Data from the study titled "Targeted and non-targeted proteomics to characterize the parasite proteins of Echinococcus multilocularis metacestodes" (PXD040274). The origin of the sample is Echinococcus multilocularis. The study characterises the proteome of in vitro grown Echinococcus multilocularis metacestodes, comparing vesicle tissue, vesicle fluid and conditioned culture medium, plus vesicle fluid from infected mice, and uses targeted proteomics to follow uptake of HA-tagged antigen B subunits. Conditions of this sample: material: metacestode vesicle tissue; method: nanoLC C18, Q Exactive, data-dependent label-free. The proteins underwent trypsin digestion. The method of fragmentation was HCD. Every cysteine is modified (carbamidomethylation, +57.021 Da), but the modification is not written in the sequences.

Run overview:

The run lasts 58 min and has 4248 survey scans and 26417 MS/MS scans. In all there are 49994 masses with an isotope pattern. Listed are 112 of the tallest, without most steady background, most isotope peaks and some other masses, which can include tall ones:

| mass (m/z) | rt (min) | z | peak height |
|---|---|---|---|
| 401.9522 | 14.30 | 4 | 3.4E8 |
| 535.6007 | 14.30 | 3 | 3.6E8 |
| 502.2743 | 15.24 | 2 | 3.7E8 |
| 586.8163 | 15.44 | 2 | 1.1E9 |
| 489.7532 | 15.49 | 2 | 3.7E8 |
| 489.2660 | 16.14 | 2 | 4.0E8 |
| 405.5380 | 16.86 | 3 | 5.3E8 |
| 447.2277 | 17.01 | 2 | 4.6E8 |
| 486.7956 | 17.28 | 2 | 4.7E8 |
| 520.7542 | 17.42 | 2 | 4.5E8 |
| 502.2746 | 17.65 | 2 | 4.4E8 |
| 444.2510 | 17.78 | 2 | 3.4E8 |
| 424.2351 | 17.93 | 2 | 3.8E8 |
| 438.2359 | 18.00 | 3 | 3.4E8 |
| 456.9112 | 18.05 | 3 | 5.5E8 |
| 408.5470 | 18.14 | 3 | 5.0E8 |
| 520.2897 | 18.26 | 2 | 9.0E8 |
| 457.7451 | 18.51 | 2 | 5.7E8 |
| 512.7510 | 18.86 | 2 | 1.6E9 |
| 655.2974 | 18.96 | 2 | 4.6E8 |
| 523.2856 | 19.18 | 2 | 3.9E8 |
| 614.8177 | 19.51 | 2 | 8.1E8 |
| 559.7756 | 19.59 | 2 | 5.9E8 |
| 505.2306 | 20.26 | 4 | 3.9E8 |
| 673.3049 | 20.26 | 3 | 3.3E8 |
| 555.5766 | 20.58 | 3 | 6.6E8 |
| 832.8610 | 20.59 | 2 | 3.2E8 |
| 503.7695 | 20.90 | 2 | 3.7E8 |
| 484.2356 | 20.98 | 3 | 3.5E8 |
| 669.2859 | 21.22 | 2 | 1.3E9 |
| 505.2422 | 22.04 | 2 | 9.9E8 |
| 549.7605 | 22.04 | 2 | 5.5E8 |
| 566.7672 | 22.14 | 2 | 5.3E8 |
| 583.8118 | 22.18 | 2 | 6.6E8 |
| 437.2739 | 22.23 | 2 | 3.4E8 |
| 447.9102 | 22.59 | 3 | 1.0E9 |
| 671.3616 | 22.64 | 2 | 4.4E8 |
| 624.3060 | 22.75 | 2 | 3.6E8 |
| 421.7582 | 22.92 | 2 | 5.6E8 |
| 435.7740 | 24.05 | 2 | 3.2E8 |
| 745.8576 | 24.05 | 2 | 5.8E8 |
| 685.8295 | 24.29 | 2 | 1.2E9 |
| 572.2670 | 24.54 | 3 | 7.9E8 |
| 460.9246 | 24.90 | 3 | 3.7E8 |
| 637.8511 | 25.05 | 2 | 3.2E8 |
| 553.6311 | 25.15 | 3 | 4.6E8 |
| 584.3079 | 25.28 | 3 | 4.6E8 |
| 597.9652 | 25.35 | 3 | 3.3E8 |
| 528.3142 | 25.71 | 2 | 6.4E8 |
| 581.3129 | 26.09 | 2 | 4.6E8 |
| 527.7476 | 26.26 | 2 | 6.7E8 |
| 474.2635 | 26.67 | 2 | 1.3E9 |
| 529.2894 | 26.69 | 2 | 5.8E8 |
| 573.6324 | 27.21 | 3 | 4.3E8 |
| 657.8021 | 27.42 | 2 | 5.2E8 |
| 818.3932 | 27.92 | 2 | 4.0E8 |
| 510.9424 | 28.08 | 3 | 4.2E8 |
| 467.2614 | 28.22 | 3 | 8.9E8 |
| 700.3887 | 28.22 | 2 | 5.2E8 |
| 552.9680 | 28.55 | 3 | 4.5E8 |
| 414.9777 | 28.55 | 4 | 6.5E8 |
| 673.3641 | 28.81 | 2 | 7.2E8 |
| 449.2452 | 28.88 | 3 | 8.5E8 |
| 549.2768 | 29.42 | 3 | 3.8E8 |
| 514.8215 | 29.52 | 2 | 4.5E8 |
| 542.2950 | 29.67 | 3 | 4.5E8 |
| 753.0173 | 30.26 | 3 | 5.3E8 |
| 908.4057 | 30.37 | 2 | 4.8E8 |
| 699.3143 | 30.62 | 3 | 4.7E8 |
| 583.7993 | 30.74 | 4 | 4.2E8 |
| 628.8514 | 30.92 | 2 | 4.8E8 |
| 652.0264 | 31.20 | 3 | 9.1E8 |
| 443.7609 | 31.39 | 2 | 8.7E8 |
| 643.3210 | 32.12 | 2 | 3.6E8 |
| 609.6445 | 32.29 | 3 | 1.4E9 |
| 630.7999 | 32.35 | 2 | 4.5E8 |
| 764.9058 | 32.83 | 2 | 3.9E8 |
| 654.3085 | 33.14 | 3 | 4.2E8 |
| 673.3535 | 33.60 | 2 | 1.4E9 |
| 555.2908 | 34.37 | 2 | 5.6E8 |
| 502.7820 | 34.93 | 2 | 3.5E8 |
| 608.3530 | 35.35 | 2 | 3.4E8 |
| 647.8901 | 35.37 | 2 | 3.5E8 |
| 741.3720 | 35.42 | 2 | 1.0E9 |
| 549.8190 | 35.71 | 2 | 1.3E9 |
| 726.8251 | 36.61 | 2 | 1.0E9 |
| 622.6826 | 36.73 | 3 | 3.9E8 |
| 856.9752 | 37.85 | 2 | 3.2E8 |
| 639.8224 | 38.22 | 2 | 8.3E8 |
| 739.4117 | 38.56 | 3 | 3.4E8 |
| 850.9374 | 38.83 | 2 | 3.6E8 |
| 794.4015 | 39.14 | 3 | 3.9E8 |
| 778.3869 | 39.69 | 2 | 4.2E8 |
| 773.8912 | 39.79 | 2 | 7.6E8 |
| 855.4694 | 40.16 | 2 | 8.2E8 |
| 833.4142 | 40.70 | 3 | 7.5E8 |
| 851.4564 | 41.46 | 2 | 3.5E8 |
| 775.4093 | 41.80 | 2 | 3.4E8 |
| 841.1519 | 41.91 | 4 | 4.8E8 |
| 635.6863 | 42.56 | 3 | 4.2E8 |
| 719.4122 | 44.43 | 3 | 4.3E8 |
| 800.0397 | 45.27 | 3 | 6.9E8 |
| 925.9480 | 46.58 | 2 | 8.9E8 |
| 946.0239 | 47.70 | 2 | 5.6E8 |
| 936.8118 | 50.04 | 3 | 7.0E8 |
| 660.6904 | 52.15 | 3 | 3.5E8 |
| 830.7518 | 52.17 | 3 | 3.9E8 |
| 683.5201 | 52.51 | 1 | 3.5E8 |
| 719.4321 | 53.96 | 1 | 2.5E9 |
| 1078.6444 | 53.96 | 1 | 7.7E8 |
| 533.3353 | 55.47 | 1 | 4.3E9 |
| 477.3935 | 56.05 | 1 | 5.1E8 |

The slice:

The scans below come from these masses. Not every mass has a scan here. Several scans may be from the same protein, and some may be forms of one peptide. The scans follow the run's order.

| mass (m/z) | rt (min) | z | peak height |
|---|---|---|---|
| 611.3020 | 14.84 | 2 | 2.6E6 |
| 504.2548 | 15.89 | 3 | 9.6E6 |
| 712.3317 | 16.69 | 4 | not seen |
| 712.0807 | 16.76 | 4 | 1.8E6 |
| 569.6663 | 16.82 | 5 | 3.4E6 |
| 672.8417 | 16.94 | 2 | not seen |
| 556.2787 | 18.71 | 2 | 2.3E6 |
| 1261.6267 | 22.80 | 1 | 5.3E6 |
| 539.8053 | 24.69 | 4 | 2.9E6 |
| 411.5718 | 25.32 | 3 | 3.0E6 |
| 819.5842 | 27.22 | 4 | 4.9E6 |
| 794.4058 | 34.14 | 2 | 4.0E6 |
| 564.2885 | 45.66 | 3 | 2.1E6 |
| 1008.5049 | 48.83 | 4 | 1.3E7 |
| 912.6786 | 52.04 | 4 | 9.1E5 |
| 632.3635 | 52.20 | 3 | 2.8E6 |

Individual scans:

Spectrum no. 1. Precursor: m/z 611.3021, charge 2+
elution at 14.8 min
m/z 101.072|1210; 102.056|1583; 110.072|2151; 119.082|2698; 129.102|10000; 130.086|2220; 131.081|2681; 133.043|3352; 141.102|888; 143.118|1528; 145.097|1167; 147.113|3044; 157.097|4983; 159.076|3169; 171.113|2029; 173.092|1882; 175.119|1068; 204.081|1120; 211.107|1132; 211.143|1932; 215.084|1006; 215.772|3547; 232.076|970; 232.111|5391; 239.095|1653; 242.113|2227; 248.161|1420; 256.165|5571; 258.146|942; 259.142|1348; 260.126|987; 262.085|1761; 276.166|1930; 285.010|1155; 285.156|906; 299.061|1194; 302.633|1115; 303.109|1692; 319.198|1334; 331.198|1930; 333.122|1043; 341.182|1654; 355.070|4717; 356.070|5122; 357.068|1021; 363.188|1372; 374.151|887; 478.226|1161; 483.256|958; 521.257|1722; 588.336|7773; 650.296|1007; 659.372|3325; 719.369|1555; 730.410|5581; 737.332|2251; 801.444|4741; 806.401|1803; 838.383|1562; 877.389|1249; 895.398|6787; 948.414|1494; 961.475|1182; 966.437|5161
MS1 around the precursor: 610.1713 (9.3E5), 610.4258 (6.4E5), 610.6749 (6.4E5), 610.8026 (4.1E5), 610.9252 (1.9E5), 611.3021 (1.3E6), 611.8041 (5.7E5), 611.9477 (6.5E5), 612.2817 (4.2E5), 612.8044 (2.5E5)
Annotated peaks:
y1 147.11
y3 363.19
y5 521.26
y6 650.30
y7 737.33
y8 838.38
y9 895.40
y10 966.44
b2 157.10
b3 256.17
y1-17 130.09
y2-18 258.15
y9-18 877.39
a2 129.10
immonium E 102.06
Top candidate: GVVAGTSESASEK
Certainty: high
From: Microtubule actin cross linking factor 1 (EmuJ_000471500, A0A068Y5P3)

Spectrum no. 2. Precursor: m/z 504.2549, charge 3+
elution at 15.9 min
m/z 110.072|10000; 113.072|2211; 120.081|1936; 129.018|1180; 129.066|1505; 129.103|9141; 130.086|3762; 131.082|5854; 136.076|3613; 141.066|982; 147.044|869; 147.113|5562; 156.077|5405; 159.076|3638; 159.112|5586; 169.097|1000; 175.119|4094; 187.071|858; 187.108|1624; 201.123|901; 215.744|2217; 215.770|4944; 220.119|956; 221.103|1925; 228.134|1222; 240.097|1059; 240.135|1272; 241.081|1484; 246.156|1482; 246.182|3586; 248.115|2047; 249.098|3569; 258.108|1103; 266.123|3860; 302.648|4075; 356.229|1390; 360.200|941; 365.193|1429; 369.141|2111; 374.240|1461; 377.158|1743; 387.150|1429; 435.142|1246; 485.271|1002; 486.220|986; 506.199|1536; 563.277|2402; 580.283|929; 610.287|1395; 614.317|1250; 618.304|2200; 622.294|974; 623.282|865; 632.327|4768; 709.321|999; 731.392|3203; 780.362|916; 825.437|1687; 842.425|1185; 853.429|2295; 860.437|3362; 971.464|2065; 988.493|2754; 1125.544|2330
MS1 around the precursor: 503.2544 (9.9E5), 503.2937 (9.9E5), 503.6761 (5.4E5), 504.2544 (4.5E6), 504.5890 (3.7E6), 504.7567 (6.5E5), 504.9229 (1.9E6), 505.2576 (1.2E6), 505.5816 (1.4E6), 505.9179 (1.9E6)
Annotated peaks:
y1 147.11
y2 246.18
y3 374.24
y5 632.33
y6 731.39
y7 860.44
y8 988.49
y9 1125.54
y9^2 563.28
b2 159.08
b7 780.36
y1-18 129.10
y1-17 130.09
y3-18 356.23
y4-18 485.27
y5-18 614.32
y7-18 842.43
y8-17 971.46
y10-18^2 618.30
b2-18 141.07
b3-18 240.14
a2 131.08
internal SV-28 159.11
internal SV-18 169.10
internal SV 187.11
internal VQ 228.13
internal QE-18 240.10
internal QE 258.11
internal QH 266.12
internal VQH 365.19
internal EEQ-18 369.14
internal EEQ 387.15
internal QEVE 486.22
immonium H 110.07
Top candidate: ASVQHQEVEEQVK
Certainty: high
From: Epidermal growth factor receptor kinase (EmuJ_000128200, A0A087VYW7)

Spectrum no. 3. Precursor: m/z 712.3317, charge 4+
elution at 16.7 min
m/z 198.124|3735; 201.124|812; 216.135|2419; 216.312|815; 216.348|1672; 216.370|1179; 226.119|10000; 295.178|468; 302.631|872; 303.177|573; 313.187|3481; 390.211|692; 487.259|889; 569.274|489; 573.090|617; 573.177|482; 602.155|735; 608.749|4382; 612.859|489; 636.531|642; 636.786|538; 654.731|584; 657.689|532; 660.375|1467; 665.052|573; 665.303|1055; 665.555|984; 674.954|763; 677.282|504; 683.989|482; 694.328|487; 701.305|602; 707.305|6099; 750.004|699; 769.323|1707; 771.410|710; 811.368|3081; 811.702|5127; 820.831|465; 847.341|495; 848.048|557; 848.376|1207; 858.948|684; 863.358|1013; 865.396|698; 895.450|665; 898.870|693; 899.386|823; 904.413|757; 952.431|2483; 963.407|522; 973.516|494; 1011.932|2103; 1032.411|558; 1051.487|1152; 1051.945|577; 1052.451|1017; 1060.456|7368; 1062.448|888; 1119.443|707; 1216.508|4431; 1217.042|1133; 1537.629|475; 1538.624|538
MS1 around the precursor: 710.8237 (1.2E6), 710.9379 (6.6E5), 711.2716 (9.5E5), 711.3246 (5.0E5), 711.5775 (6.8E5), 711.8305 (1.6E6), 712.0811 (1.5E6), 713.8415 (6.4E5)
Annotated peaks:
y3 303.18
y4 390.21
y7 847.34
y9 1032.41
y10 1119.44
y11 1216.51
y11^2 608.75
y12^2 677.28
y14 1537.63
y14^2 769.32
y16^2 863.36
y17^2 898.87
y18^2 963.41
y19^2 1011.93
y19^3 674.95
y20^2 1060.46
y20^3 707.31
y21^3 750.00
y23^3 811.37
y25^4 665.05
y20-17^2 1051.95
internal PSK-18 295.18
internal PSK 313.19
y25^4+i 665.30
y25^4+2i 665.56
y23^3+i 811.70
y20-17^2+i 1052.45
y14+i 1538.62
Top candidate: SVPQPSKPPEASTPSHPSGQCCHSGAR as its M+3 isotope
Certainty: high
From: Epidermal growth factor receptor kinase (EmuJ_000128200, A0A087VYW7)

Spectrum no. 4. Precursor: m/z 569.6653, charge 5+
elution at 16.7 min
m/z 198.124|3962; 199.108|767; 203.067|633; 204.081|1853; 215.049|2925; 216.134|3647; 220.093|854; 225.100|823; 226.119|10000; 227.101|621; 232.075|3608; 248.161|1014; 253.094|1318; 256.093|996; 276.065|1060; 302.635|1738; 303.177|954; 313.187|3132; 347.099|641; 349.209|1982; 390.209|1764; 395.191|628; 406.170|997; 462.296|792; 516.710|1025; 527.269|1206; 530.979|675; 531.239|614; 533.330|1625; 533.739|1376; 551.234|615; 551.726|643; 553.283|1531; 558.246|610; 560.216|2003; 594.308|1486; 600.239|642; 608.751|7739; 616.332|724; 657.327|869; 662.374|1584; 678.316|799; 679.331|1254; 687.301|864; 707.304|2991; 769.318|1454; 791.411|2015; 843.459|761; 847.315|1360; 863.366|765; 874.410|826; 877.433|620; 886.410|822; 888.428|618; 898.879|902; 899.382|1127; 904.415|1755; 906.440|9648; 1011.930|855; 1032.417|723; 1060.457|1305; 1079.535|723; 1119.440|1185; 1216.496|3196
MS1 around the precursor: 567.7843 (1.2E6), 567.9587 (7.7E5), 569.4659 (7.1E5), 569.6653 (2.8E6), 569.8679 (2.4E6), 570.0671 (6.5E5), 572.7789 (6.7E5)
Annotated peaks:
y3 303.18
y4 390.21
y5 527.27
y6 687.30
y9 1032.42
y9^2 516.71
y10 1119.44
y10^2 560.22
y11 1216.50
y11^2 608.75
y11^3 406.17
y14^2 769.32
y16^2 863.37
y17^2 898.88
y19^2 1011.93
y20^2 1060.46
y20^3 707.30
y25^3 886.41
b18^2 906.44
y11-17^2 600.24
b4-17 395.19
b12-18^2 594.31
internal PQ-28 198.12
internal TP 199.11
internal SK 216.13
internal SH 225.10
internal PQ 226.12
internal PE 227.10
internal PSK 313.19
y17^2+i 899.38
Top candidate: SVPQPSKPPEASTPSHPSGQCCHSGAR as its M+1 isotope
Certainty: high
From: Epidermal growth factor receptor kinase (EmuJ_000128200, A0A087VYW7)

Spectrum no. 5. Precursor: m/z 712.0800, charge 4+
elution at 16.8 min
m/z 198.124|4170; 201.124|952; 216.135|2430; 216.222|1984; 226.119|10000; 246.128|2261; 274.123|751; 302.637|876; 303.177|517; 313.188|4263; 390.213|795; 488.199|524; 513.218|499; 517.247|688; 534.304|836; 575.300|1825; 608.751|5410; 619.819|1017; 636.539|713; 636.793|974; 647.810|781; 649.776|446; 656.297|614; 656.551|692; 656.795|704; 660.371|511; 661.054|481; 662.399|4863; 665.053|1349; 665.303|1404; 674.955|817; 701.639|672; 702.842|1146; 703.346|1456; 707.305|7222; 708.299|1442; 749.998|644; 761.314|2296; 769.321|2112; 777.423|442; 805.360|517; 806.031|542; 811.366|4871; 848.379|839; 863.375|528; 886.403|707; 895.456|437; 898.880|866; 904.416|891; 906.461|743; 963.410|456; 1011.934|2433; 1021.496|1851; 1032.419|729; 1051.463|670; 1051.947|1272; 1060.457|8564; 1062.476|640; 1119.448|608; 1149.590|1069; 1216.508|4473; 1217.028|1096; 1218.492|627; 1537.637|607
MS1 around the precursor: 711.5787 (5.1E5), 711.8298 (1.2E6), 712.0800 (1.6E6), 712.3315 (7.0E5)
Annotated peaks:
y3 303.18
y4 390.21
y8^2 488.20
y9 1032.42
y10 1119.45
y11 1216.51
y11^2 608.75
y14 1537.64
y14^2 769.32
y14^3 513.22
y17^2 898.88
y18^2 963.41
y19^2 1011.93
y19^3 674.96
y20^2 1060.46
y20^3 707.31
y21^3 750.00
y23^3 811.37
y25^3 886.40
y25^4 665.05
b18^2 906.46
y20-18^2 1051.46
y20-17^2 1051.95
internal PQ-28 198.12
internal SK 216.14
internal PQ 226.12
internal PSK 313.19
y25^4+i 665.30
Top candidate: SVPQPSKPPEASTPSHPSGQCCHSGAR as its M+2 isotope
Certainty: high
From: Epidermal growth factor receptor kinase (EmuJ_000128200, A0A087VYW7)

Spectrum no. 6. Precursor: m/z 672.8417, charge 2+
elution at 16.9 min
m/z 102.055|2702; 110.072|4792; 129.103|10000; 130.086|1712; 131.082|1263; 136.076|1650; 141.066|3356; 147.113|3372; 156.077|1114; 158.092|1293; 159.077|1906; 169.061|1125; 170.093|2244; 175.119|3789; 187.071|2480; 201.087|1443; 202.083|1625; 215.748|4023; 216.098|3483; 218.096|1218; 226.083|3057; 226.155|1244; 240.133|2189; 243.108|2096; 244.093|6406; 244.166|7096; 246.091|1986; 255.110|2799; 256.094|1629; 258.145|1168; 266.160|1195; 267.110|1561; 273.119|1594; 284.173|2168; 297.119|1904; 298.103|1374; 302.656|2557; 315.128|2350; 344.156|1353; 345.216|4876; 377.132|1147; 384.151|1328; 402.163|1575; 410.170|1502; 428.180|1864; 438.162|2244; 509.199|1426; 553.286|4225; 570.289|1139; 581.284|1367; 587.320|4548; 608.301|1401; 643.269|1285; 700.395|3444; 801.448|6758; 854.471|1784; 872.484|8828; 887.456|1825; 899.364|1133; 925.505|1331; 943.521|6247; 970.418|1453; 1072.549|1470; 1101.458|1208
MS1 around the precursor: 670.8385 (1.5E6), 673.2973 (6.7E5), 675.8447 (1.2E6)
Annotated peaks:
y1 147.11
y2 244.17
y3 345.22
y5 587.32
y6 700.40
y7 801.45
y8 872.48
y9 943.52
b2 159.08
b3 273.12
b4 402.16
y1-18 129.10
y1-17 130.09
y2-18 226.16
y5-17 570.29
y8-18 854.47
y9-18 925.51
b2-18 141.07
b3-18 255.11
b3-17 256.09
b4-18 384.15
a2 131.08
internal EA 201.09
internal TN 216.10
internal NE-18 226.08
internal NQ 243.11
internal NE 244.09
internal NEA-18 297.12
internal NEA 315.13
internal NQT 344.16
immonium E 102.06
Top candidate: GTNEAATINQTPK
Certainty: high
From: Microtubule actin cross linking factor 1 (EmuJ_000471500, A0A068Y5P3)
Probable second peptide in the scan: NMMAACDPSHGR, 2+, precursor 673.77. Ions: y1 175.12, b2 246.09, b3 377.13, y5 553.29, y9 970.42, y10 1101.46

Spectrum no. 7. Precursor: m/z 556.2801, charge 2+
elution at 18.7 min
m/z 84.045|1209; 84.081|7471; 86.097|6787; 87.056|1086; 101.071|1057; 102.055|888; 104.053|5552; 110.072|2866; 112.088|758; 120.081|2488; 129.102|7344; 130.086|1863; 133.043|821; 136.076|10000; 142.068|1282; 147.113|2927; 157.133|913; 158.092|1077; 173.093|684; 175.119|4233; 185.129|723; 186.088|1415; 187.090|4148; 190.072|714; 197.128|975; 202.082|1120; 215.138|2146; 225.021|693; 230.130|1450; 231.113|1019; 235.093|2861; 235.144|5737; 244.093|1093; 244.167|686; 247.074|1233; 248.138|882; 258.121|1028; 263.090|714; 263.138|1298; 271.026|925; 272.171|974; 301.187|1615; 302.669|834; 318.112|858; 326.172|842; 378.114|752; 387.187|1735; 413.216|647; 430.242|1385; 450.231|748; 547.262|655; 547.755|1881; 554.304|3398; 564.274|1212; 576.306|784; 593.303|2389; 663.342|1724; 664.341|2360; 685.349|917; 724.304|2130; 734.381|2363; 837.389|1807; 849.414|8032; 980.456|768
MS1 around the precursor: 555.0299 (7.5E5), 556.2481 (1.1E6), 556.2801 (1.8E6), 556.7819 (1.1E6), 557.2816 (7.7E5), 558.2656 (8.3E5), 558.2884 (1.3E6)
Annotated peaks:
y1 175.12
y4 430.24
y5 593.30
y6 664.34
y8 849.41
b2 263.14
y1-17 158.09
y4-17 413.22
a2 235.14
immonium N 87.06
immonium R-17 112.09
immonium Y 136.08
Top candidate: YVNAAYGPTR
Certainty: high
From: Microtubule actin cross linking factor 1 (EmuJ_000471500, A0A068Y5P3)

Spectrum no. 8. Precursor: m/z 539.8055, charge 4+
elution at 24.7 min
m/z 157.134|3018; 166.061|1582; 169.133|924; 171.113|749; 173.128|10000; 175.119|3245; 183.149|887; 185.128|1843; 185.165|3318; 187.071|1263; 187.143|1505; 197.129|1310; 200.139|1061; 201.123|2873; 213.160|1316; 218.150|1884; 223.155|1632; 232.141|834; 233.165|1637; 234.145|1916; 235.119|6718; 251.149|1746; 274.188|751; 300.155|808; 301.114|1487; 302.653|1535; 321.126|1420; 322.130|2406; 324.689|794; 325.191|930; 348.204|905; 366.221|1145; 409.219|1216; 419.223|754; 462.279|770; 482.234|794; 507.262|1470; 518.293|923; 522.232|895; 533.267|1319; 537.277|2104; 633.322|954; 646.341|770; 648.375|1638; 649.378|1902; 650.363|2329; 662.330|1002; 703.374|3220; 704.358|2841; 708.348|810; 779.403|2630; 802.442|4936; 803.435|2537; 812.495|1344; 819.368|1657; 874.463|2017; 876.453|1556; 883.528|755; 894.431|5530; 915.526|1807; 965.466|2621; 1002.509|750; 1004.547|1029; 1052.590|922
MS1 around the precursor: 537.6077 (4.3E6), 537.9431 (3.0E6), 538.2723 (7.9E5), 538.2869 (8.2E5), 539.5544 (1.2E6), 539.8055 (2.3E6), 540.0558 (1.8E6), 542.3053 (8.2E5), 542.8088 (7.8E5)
Annotated peaks:
y2 234.15
y4 419.22
y5 533.27
y6 646.34
y7 703.37
y8 802.44
y9 915.53
y10 1052.59
b4 462.28
b10 1004.55
Top candidate: VKPHLVEGSGVHIVGINNASK as its M+1 isotope
Certainty: fairly high
From: Microtubule actin cross linking factor 1 (EmuJ_000471500, A0A068Y5P3)

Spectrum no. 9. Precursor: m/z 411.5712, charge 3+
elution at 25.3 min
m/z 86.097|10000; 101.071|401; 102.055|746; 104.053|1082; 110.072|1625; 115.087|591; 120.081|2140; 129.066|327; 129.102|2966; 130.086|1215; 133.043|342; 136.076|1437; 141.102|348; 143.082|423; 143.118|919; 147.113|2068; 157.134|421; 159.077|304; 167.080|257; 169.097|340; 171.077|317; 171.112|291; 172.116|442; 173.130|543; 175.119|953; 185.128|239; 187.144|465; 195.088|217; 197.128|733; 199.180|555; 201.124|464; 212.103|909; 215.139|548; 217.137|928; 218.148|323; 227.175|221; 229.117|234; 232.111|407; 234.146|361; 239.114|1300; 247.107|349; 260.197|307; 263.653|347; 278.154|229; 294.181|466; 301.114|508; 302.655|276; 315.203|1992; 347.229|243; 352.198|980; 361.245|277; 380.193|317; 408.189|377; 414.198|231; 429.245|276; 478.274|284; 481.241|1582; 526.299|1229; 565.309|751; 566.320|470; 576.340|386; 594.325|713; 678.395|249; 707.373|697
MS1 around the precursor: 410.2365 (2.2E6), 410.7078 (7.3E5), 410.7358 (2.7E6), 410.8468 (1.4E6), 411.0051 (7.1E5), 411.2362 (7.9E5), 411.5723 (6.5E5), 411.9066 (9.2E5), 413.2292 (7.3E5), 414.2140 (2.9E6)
Annotated peaks:
y1 147.11
y2 218.15
y3 315.20
y4 429.25
y5 526.30
y5^2 263.65
b2 239.11
b3 352.20
b4 481.24
b5 594.33
y1-18 129.10
y1-17 130.09
y2-17 201.12
internal PA-28 141.10
internal PA 169.10
internal II-28 199.18
internal PN 212.10
internal II 227.18
internal HLE 380.19
immonium L/I 86.10
immonium E 102.06
immonium H 110.07
Top candidate: THLEIIPNPAK
Certainty: high
From: Epidermal growth factor receptor kinase (EmuJ_000128200, A0A087VYW7)

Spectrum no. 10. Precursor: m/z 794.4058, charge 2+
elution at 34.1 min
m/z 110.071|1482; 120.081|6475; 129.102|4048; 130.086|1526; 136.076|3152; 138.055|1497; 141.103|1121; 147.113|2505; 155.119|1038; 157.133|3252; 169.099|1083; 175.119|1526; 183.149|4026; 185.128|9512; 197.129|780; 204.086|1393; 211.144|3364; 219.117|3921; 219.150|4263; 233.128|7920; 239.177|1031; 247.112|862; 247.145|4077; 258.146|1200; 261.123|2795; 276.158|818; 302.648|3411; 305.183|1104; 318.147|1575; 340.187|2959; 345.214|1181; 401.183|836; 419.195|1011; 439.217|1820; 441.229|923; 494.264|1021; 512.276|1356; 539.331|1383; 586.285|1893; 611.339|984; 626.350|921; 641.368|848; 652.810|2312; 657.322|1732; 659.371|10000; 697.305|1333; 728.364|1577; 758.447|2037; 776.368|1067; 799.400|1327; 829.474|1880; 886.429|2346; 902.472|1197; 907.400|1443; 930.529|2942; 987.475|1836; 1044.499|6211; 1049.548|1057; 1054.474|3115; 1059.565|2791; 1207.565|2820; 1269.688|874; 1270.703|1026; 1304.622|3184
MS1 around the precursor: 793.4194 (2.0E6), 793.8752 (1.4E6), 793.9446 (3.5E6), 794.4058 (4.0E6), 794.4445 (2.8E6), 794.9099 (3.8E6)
Annotated peaks:
y1 147.11
y2 276.16
y3 439.22
y4 586.29
y5 657.32
y6 728.36
y7 799.40
y8 886.43
y9 987.48
y10 1044.50
y11 1207.57
y12 1304.62
y12^2 652.81
b2 185.13
y1-18 129.10
y1-17 130.09
y2-18 258.15
a2 157.13
internal PYG 318.15
internal PYGT 419.20
immonium F 120.08
immonium Y 136.08
Top candidate: LAVPYGTSAAAFYEK
Certainty: high
From: ATP synthase subunit gamma, mitochondrial (EmuJ_000115600, A0A087VYT8)
Probable second peptide in the scan: FVAPLETAVPTGVSAK, 2+, precursor 793.94. Ions: b2 247.15, y3 305.18, y7 659.37, y9 829.47, y10 930.53, y11 1059.57

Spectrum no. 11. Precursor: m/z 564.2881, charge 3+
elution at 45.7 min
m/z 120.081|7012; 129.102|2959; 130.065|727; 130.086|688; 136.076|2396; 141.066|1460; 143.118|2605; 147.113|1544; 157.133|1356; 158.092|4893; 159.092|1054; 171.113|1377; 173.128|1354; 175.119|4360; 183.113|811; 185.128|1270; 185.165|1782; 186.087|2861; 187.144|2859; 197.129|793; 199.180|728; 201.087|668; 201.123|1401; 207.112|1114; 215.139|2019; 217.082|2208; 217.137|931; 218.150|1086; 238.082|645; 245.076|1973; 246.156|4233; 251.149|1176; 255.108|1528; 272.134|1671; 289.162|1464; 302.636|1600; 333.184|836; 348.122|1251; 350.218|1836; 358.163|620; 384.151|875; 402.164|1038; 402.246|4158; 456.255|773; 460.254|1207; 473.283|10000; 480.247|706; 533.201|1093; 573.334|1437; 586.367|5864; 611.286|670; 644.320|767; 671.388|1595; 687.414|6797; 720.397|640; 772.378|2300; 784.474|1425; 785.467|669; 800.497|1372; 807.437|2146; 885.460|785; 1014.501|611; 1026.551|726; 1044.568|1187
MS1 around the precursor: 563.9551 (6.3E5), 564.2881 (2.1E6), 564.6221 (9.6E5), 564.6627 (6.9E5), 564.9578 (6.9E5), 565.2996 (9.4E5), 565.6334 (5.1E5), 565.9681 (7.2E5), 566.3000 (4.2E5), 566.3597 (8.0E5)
Annotated peaks:
y1 175.12
y2 289.16
y3 402.25
y4 473.28
y5 586.37
y6 687.41
y7 800.50
y9 1044.57
b2 186.09
b4 402.16
b5 533.20
y2-17 272.13
y4-17 456.26
y9-18 1026.55
b3-18 255.11
b4-18 384.15
a2 158.09
internal LA-28 157.13
internal LA 185.13
internal LT-28 187.14
internal LT-18 197.13
internal LT 215.14
internal SE 217.08
internal DE 245.08
internal SEM 348.12
internal IDE 358.16
Top candidate: NASEMIDELTLALNR as its M+1 isotope
Certainty: high
From: ATP synthase subunit gamma, mitochondrial (EmuJ_000115600, A0A087VYT8)

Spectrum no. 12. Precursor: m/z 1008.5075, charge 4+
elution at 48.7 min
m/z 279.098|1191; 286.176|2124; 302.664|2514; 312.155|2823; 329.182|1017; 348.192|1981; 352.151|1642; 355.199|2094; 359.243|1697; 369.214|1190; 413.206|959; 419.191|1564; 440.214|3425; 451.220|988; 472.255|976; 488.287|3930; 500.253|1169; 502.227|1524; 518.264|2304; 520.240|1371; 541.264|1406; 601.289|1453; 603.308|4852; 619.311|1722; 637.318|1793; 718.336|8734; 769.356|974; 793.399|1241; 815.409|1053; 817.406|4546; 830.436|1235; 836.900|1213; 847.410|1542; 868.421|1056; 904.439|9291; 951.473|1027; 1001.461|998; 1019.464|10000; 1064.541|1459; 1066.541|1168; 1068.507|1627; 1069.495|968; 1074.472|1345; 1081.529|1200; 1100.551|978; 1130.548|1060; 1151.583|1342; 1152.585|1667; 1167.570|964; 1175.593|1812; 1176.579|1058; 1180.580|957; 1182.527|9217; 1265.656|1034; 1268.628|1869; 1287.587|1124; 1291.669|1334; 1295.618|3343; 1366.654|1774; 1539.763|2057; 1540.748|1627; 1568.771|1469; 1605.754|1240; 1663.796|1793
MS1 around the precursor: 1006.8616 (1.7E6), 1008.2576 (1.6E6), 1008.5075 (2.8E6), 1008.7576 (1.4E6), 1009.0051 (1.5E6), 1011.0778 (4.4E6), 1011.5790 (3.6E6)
Annotated peaks:
y3 359.24
y4 488.29
y5 603.31
y6 718.34
y7 817.41
y8 904.44
y9 1019.46
y10 1182.53
y11 1295.62
y12 1366.65
y15 1663.80
y28^3 1066.54
b3 286.18
b6 637.32
y9-18 1001.46
y21-18^2 1176.58
b4-18 355.20
b5-18 518.26
b6-18 619.31
b21-17^2 1175.59
internal YD 279.10
internal PVD 312.16
internal ALY 348.19
internal SYT 352.15
internal APSL 369.21
internal TPVD 413.21
internal PVDQ 440.21
internal VSYT 451.22
internal PIFN 472.26
Top candidate: SVVSYTPVDQPIFNLEQLQHAPSLALYDSVDDEALR as its M+1 isotope
Certainty: medium
Other candidates: SVVSYTPVDQPIFN[+0.9840]LEQLQHAPSLALYDSVDDEALR (very low)
From: ATP synthase subunit gamma, mitochondrial (EmuJ_000115600, A0A087VYT8)

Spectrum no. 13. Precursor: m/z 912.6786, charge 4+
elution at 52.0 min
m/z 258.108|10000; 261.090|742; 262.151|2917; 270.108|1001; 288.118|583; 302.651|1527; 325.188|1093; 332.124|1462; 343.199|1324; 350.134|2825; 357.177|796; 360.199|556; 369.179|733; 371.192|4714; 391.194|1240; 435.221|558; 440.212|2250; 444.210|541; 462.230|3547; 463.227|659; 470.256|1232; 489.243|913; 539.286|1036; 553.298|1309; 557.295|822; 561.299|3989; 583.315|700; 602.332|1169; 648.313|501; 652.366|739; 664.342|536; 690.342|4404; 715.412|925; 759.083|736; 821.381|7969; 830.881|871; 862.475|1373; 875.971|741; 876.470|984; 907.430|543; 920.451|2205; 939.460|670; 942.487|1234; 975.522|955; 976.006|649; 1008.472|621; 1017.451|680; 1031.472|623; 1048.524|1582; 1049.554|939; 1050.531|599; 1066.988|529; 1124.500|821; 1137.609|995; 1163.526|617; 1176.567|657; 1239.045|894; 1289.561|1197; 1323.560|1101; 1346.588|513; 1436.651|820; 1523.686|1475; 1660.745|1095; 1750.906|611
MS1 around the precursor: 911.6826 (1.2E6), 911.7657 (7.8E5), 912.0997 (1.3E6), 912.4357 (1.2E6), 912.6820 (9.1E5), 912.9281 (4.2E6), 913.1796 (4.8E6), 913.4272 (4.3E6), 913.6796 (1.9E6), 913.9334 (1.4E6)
Annotated peaks:
y2 262.15
y3 391.19
y4 462.23
y5 561.30
y6 690.34
y7 821.38
y8 920.45
y9 1048.52
y10 1163.53
y11 1323.56
y12 1436.65
y13 1523.69
y14 1660.75
y14^2 830.88
y17^2 1017.45
y18^2 1066.99
y19^2 1124.50
y21^2 1239.05
y22^2 1289.56
b3 258.11
b4 371.19
b5 470.26
b6 557.30
y9-17 1031.47
b6-18 539.29
b7-18 652.37
a4 343.20
internal EM 261.09
internal GTE-18 270.11
internal GTE 288.12
internal LTND 444.21
Top candidate: DAAIVSLGTELTNDDVEMIHSLCDQVMEVAESR
Certainty: high
From: Nucleolar protein 58 (EmuJ_000897200, A0A068YGH8)

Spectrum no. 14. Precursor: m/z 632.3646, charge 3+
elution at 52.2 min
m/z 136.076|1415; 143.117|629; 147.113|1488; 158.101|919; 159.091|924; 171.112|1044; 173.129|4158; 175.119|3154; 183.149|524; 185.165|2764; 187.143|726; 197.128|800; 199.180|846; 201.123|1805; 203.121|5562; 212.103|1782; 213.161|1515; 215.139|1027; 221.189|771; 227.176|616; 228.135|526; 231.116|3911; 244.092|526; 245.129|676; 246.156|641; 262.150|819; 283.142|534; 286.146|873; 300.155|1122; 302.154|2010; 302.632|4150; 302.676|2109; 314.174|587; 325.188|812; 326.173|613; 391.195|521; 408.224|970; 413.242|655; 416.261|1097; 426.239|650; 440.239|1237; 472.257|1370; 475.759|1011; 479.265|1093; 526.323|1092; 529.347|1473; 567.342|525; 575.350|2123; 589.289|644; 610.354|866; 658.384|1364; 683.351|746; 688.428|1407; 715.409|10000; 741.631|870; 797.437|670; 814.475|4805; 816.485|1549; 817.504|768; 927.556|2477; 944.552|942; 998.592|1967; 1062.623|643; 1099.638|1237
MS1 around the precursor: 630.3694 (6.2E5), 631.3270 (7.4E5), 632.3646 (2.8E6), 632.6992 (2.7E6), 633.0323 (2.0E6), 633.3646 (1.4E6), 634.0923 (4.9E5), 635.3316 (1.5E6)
Annotated peaks:
y1 175.12
y2 246.16
y4 416.26
y5 529.35
y6 658.38
y7 715.41
y8 814.48
y9 927.56
y10 998.59
y11 1099.64
b2 231.12
b3 302.15
b5 472.26
b7 683.35
y3-17 286.15
y8-17 797.44
a2 203.12
internal VA-28 143.12
internal VA 171.11
internal LV-28 185.17
internal LT-28 187.14
internal LT-18 197.13
internal IL-28 199.18
internal PN 212.10
internal LV 213.16
internal LT 215.14
internal IL 227.18
internal NL 228.14
internal APN 283.14
internal GEI 300.16
internal PNL 325.19
internal PNLTAL 610.35
Top candidate: MVAVAPNLTALVGEILGAR
Certainty: high
From: Nucleolar protein 58 (EmuJ_000897200, A0A068YGH8)

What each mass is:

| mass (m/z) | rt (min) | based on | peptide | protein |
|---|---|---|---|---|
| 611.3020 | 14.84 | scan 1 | GVVAGTSESASEK | Microtubule actin cross linking factor 1 (A0A068Y5P3) |
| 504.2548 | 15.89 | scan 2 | ASVQHQEVEEQVK | Epidermal growth factor receptor kinase (A0A087VYW7) |
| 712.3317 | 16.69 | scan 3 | SVPQPSKPPEASTPSHPSGQCCHSGAR as its M+3 isotope | Epidermal growth factor receptor kinase (A0A087VYW7) |
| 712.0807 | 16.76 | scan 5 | SVPQPSKPPEASTPSHPSGQCCHSGAR as its M+2 isotope | Epidermal growth factor receptor kinase (A0A087VYW7) |
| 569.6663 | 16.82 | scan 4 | SVPQPSKPPEASTPSHPSGQCCHSGAR as its M+1 isotope | Epidermal growth factor receptor kinase (A0A087VYW7) |
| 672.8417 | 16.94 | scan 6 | GTNEAATINQTPK | Microtubule actin cross linking factor 1 (A0A068Y5P3) |
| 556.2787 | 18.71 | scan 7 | YVNAAYGPTR | Microtubule actin cross linking factor 1 (A0A068Y5P3) |
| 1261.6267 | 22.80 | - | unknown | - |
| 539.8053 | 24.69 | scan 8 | VKPHLVEGSGVHIVGINNASK as its M+1 isotope | Microtubule actin cross linking factor 1 (A0A068Y5P3) |
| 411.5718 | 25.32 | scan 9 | THLEIIPNPAK | Epidermal growth factor receptor kinase (A0A087VYW7) |
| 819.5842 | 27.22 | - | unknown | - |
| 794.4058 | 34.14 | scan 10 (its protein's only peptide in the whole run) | LAVPYGTSAAAFYEK | ATP synthase subunit gamma, mitochondrial (A0A087VYT8) (rests on one peptide) |
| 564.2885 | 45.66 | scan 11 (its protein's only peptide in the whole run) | NASEMIDELTLALNR as its M+1 isotope | ATP synthase subunit gamma, mitochondrial (A0A087VYT8) (rests on one peptide) |
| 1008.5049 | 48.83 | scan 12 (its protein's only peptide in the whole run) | SVVSYTPVDQPIFNLEQLQHAPSLALYDSVDDEALR as its M+1 isotope (uncertain) | ATP synthase subunit gamma, mitochondrial (A0A087VYT8) (rests on one peptide) |
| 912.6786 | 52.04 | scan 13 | DAAIVSLGTELTNDDVEMIHSLCDQVMEVAESR | Nucleolar protein 58 (A0A068YGH8) |
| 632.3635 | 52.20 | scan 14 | MVAVAPNLTALVGEILGAR | Nucleolar protein 58 (A0A068YGH8) |

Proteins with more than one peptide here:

- Scans 1, 6, 7 and 8: 4 peptides of Microtubule actin cross linking factor 1 (EmuJ_000471500, A0A068Y5P3). These scans cover residues 1296-1316, 2717-2726, 2846-2858 and 2996-3008 of its 3441 residues.
- Scans 2, 3, 4, 5 and 9: 3 peptides of Epidermal growth factor receptor kinase (EmuJ_000128200, A0A087VYW7). These scans cover residues 88-98, 121-133 and 283-309 of its 437 residues.
- Scans 10, 11 and 12: 3 peptides of ATP synthase subunit gamma, mitochondrial (EmuJ_000115600, A0A087VYT8). These scans cover residues 59-73, 190-225 and 261-275 of its 295 residues.
- Scans 13 and 14: 2 peptides of Nucleolar protein 58 (EmuJ_000897200, A0A068YGH8). These scans cover residues 238-270 and 281-299 of its 439 residues.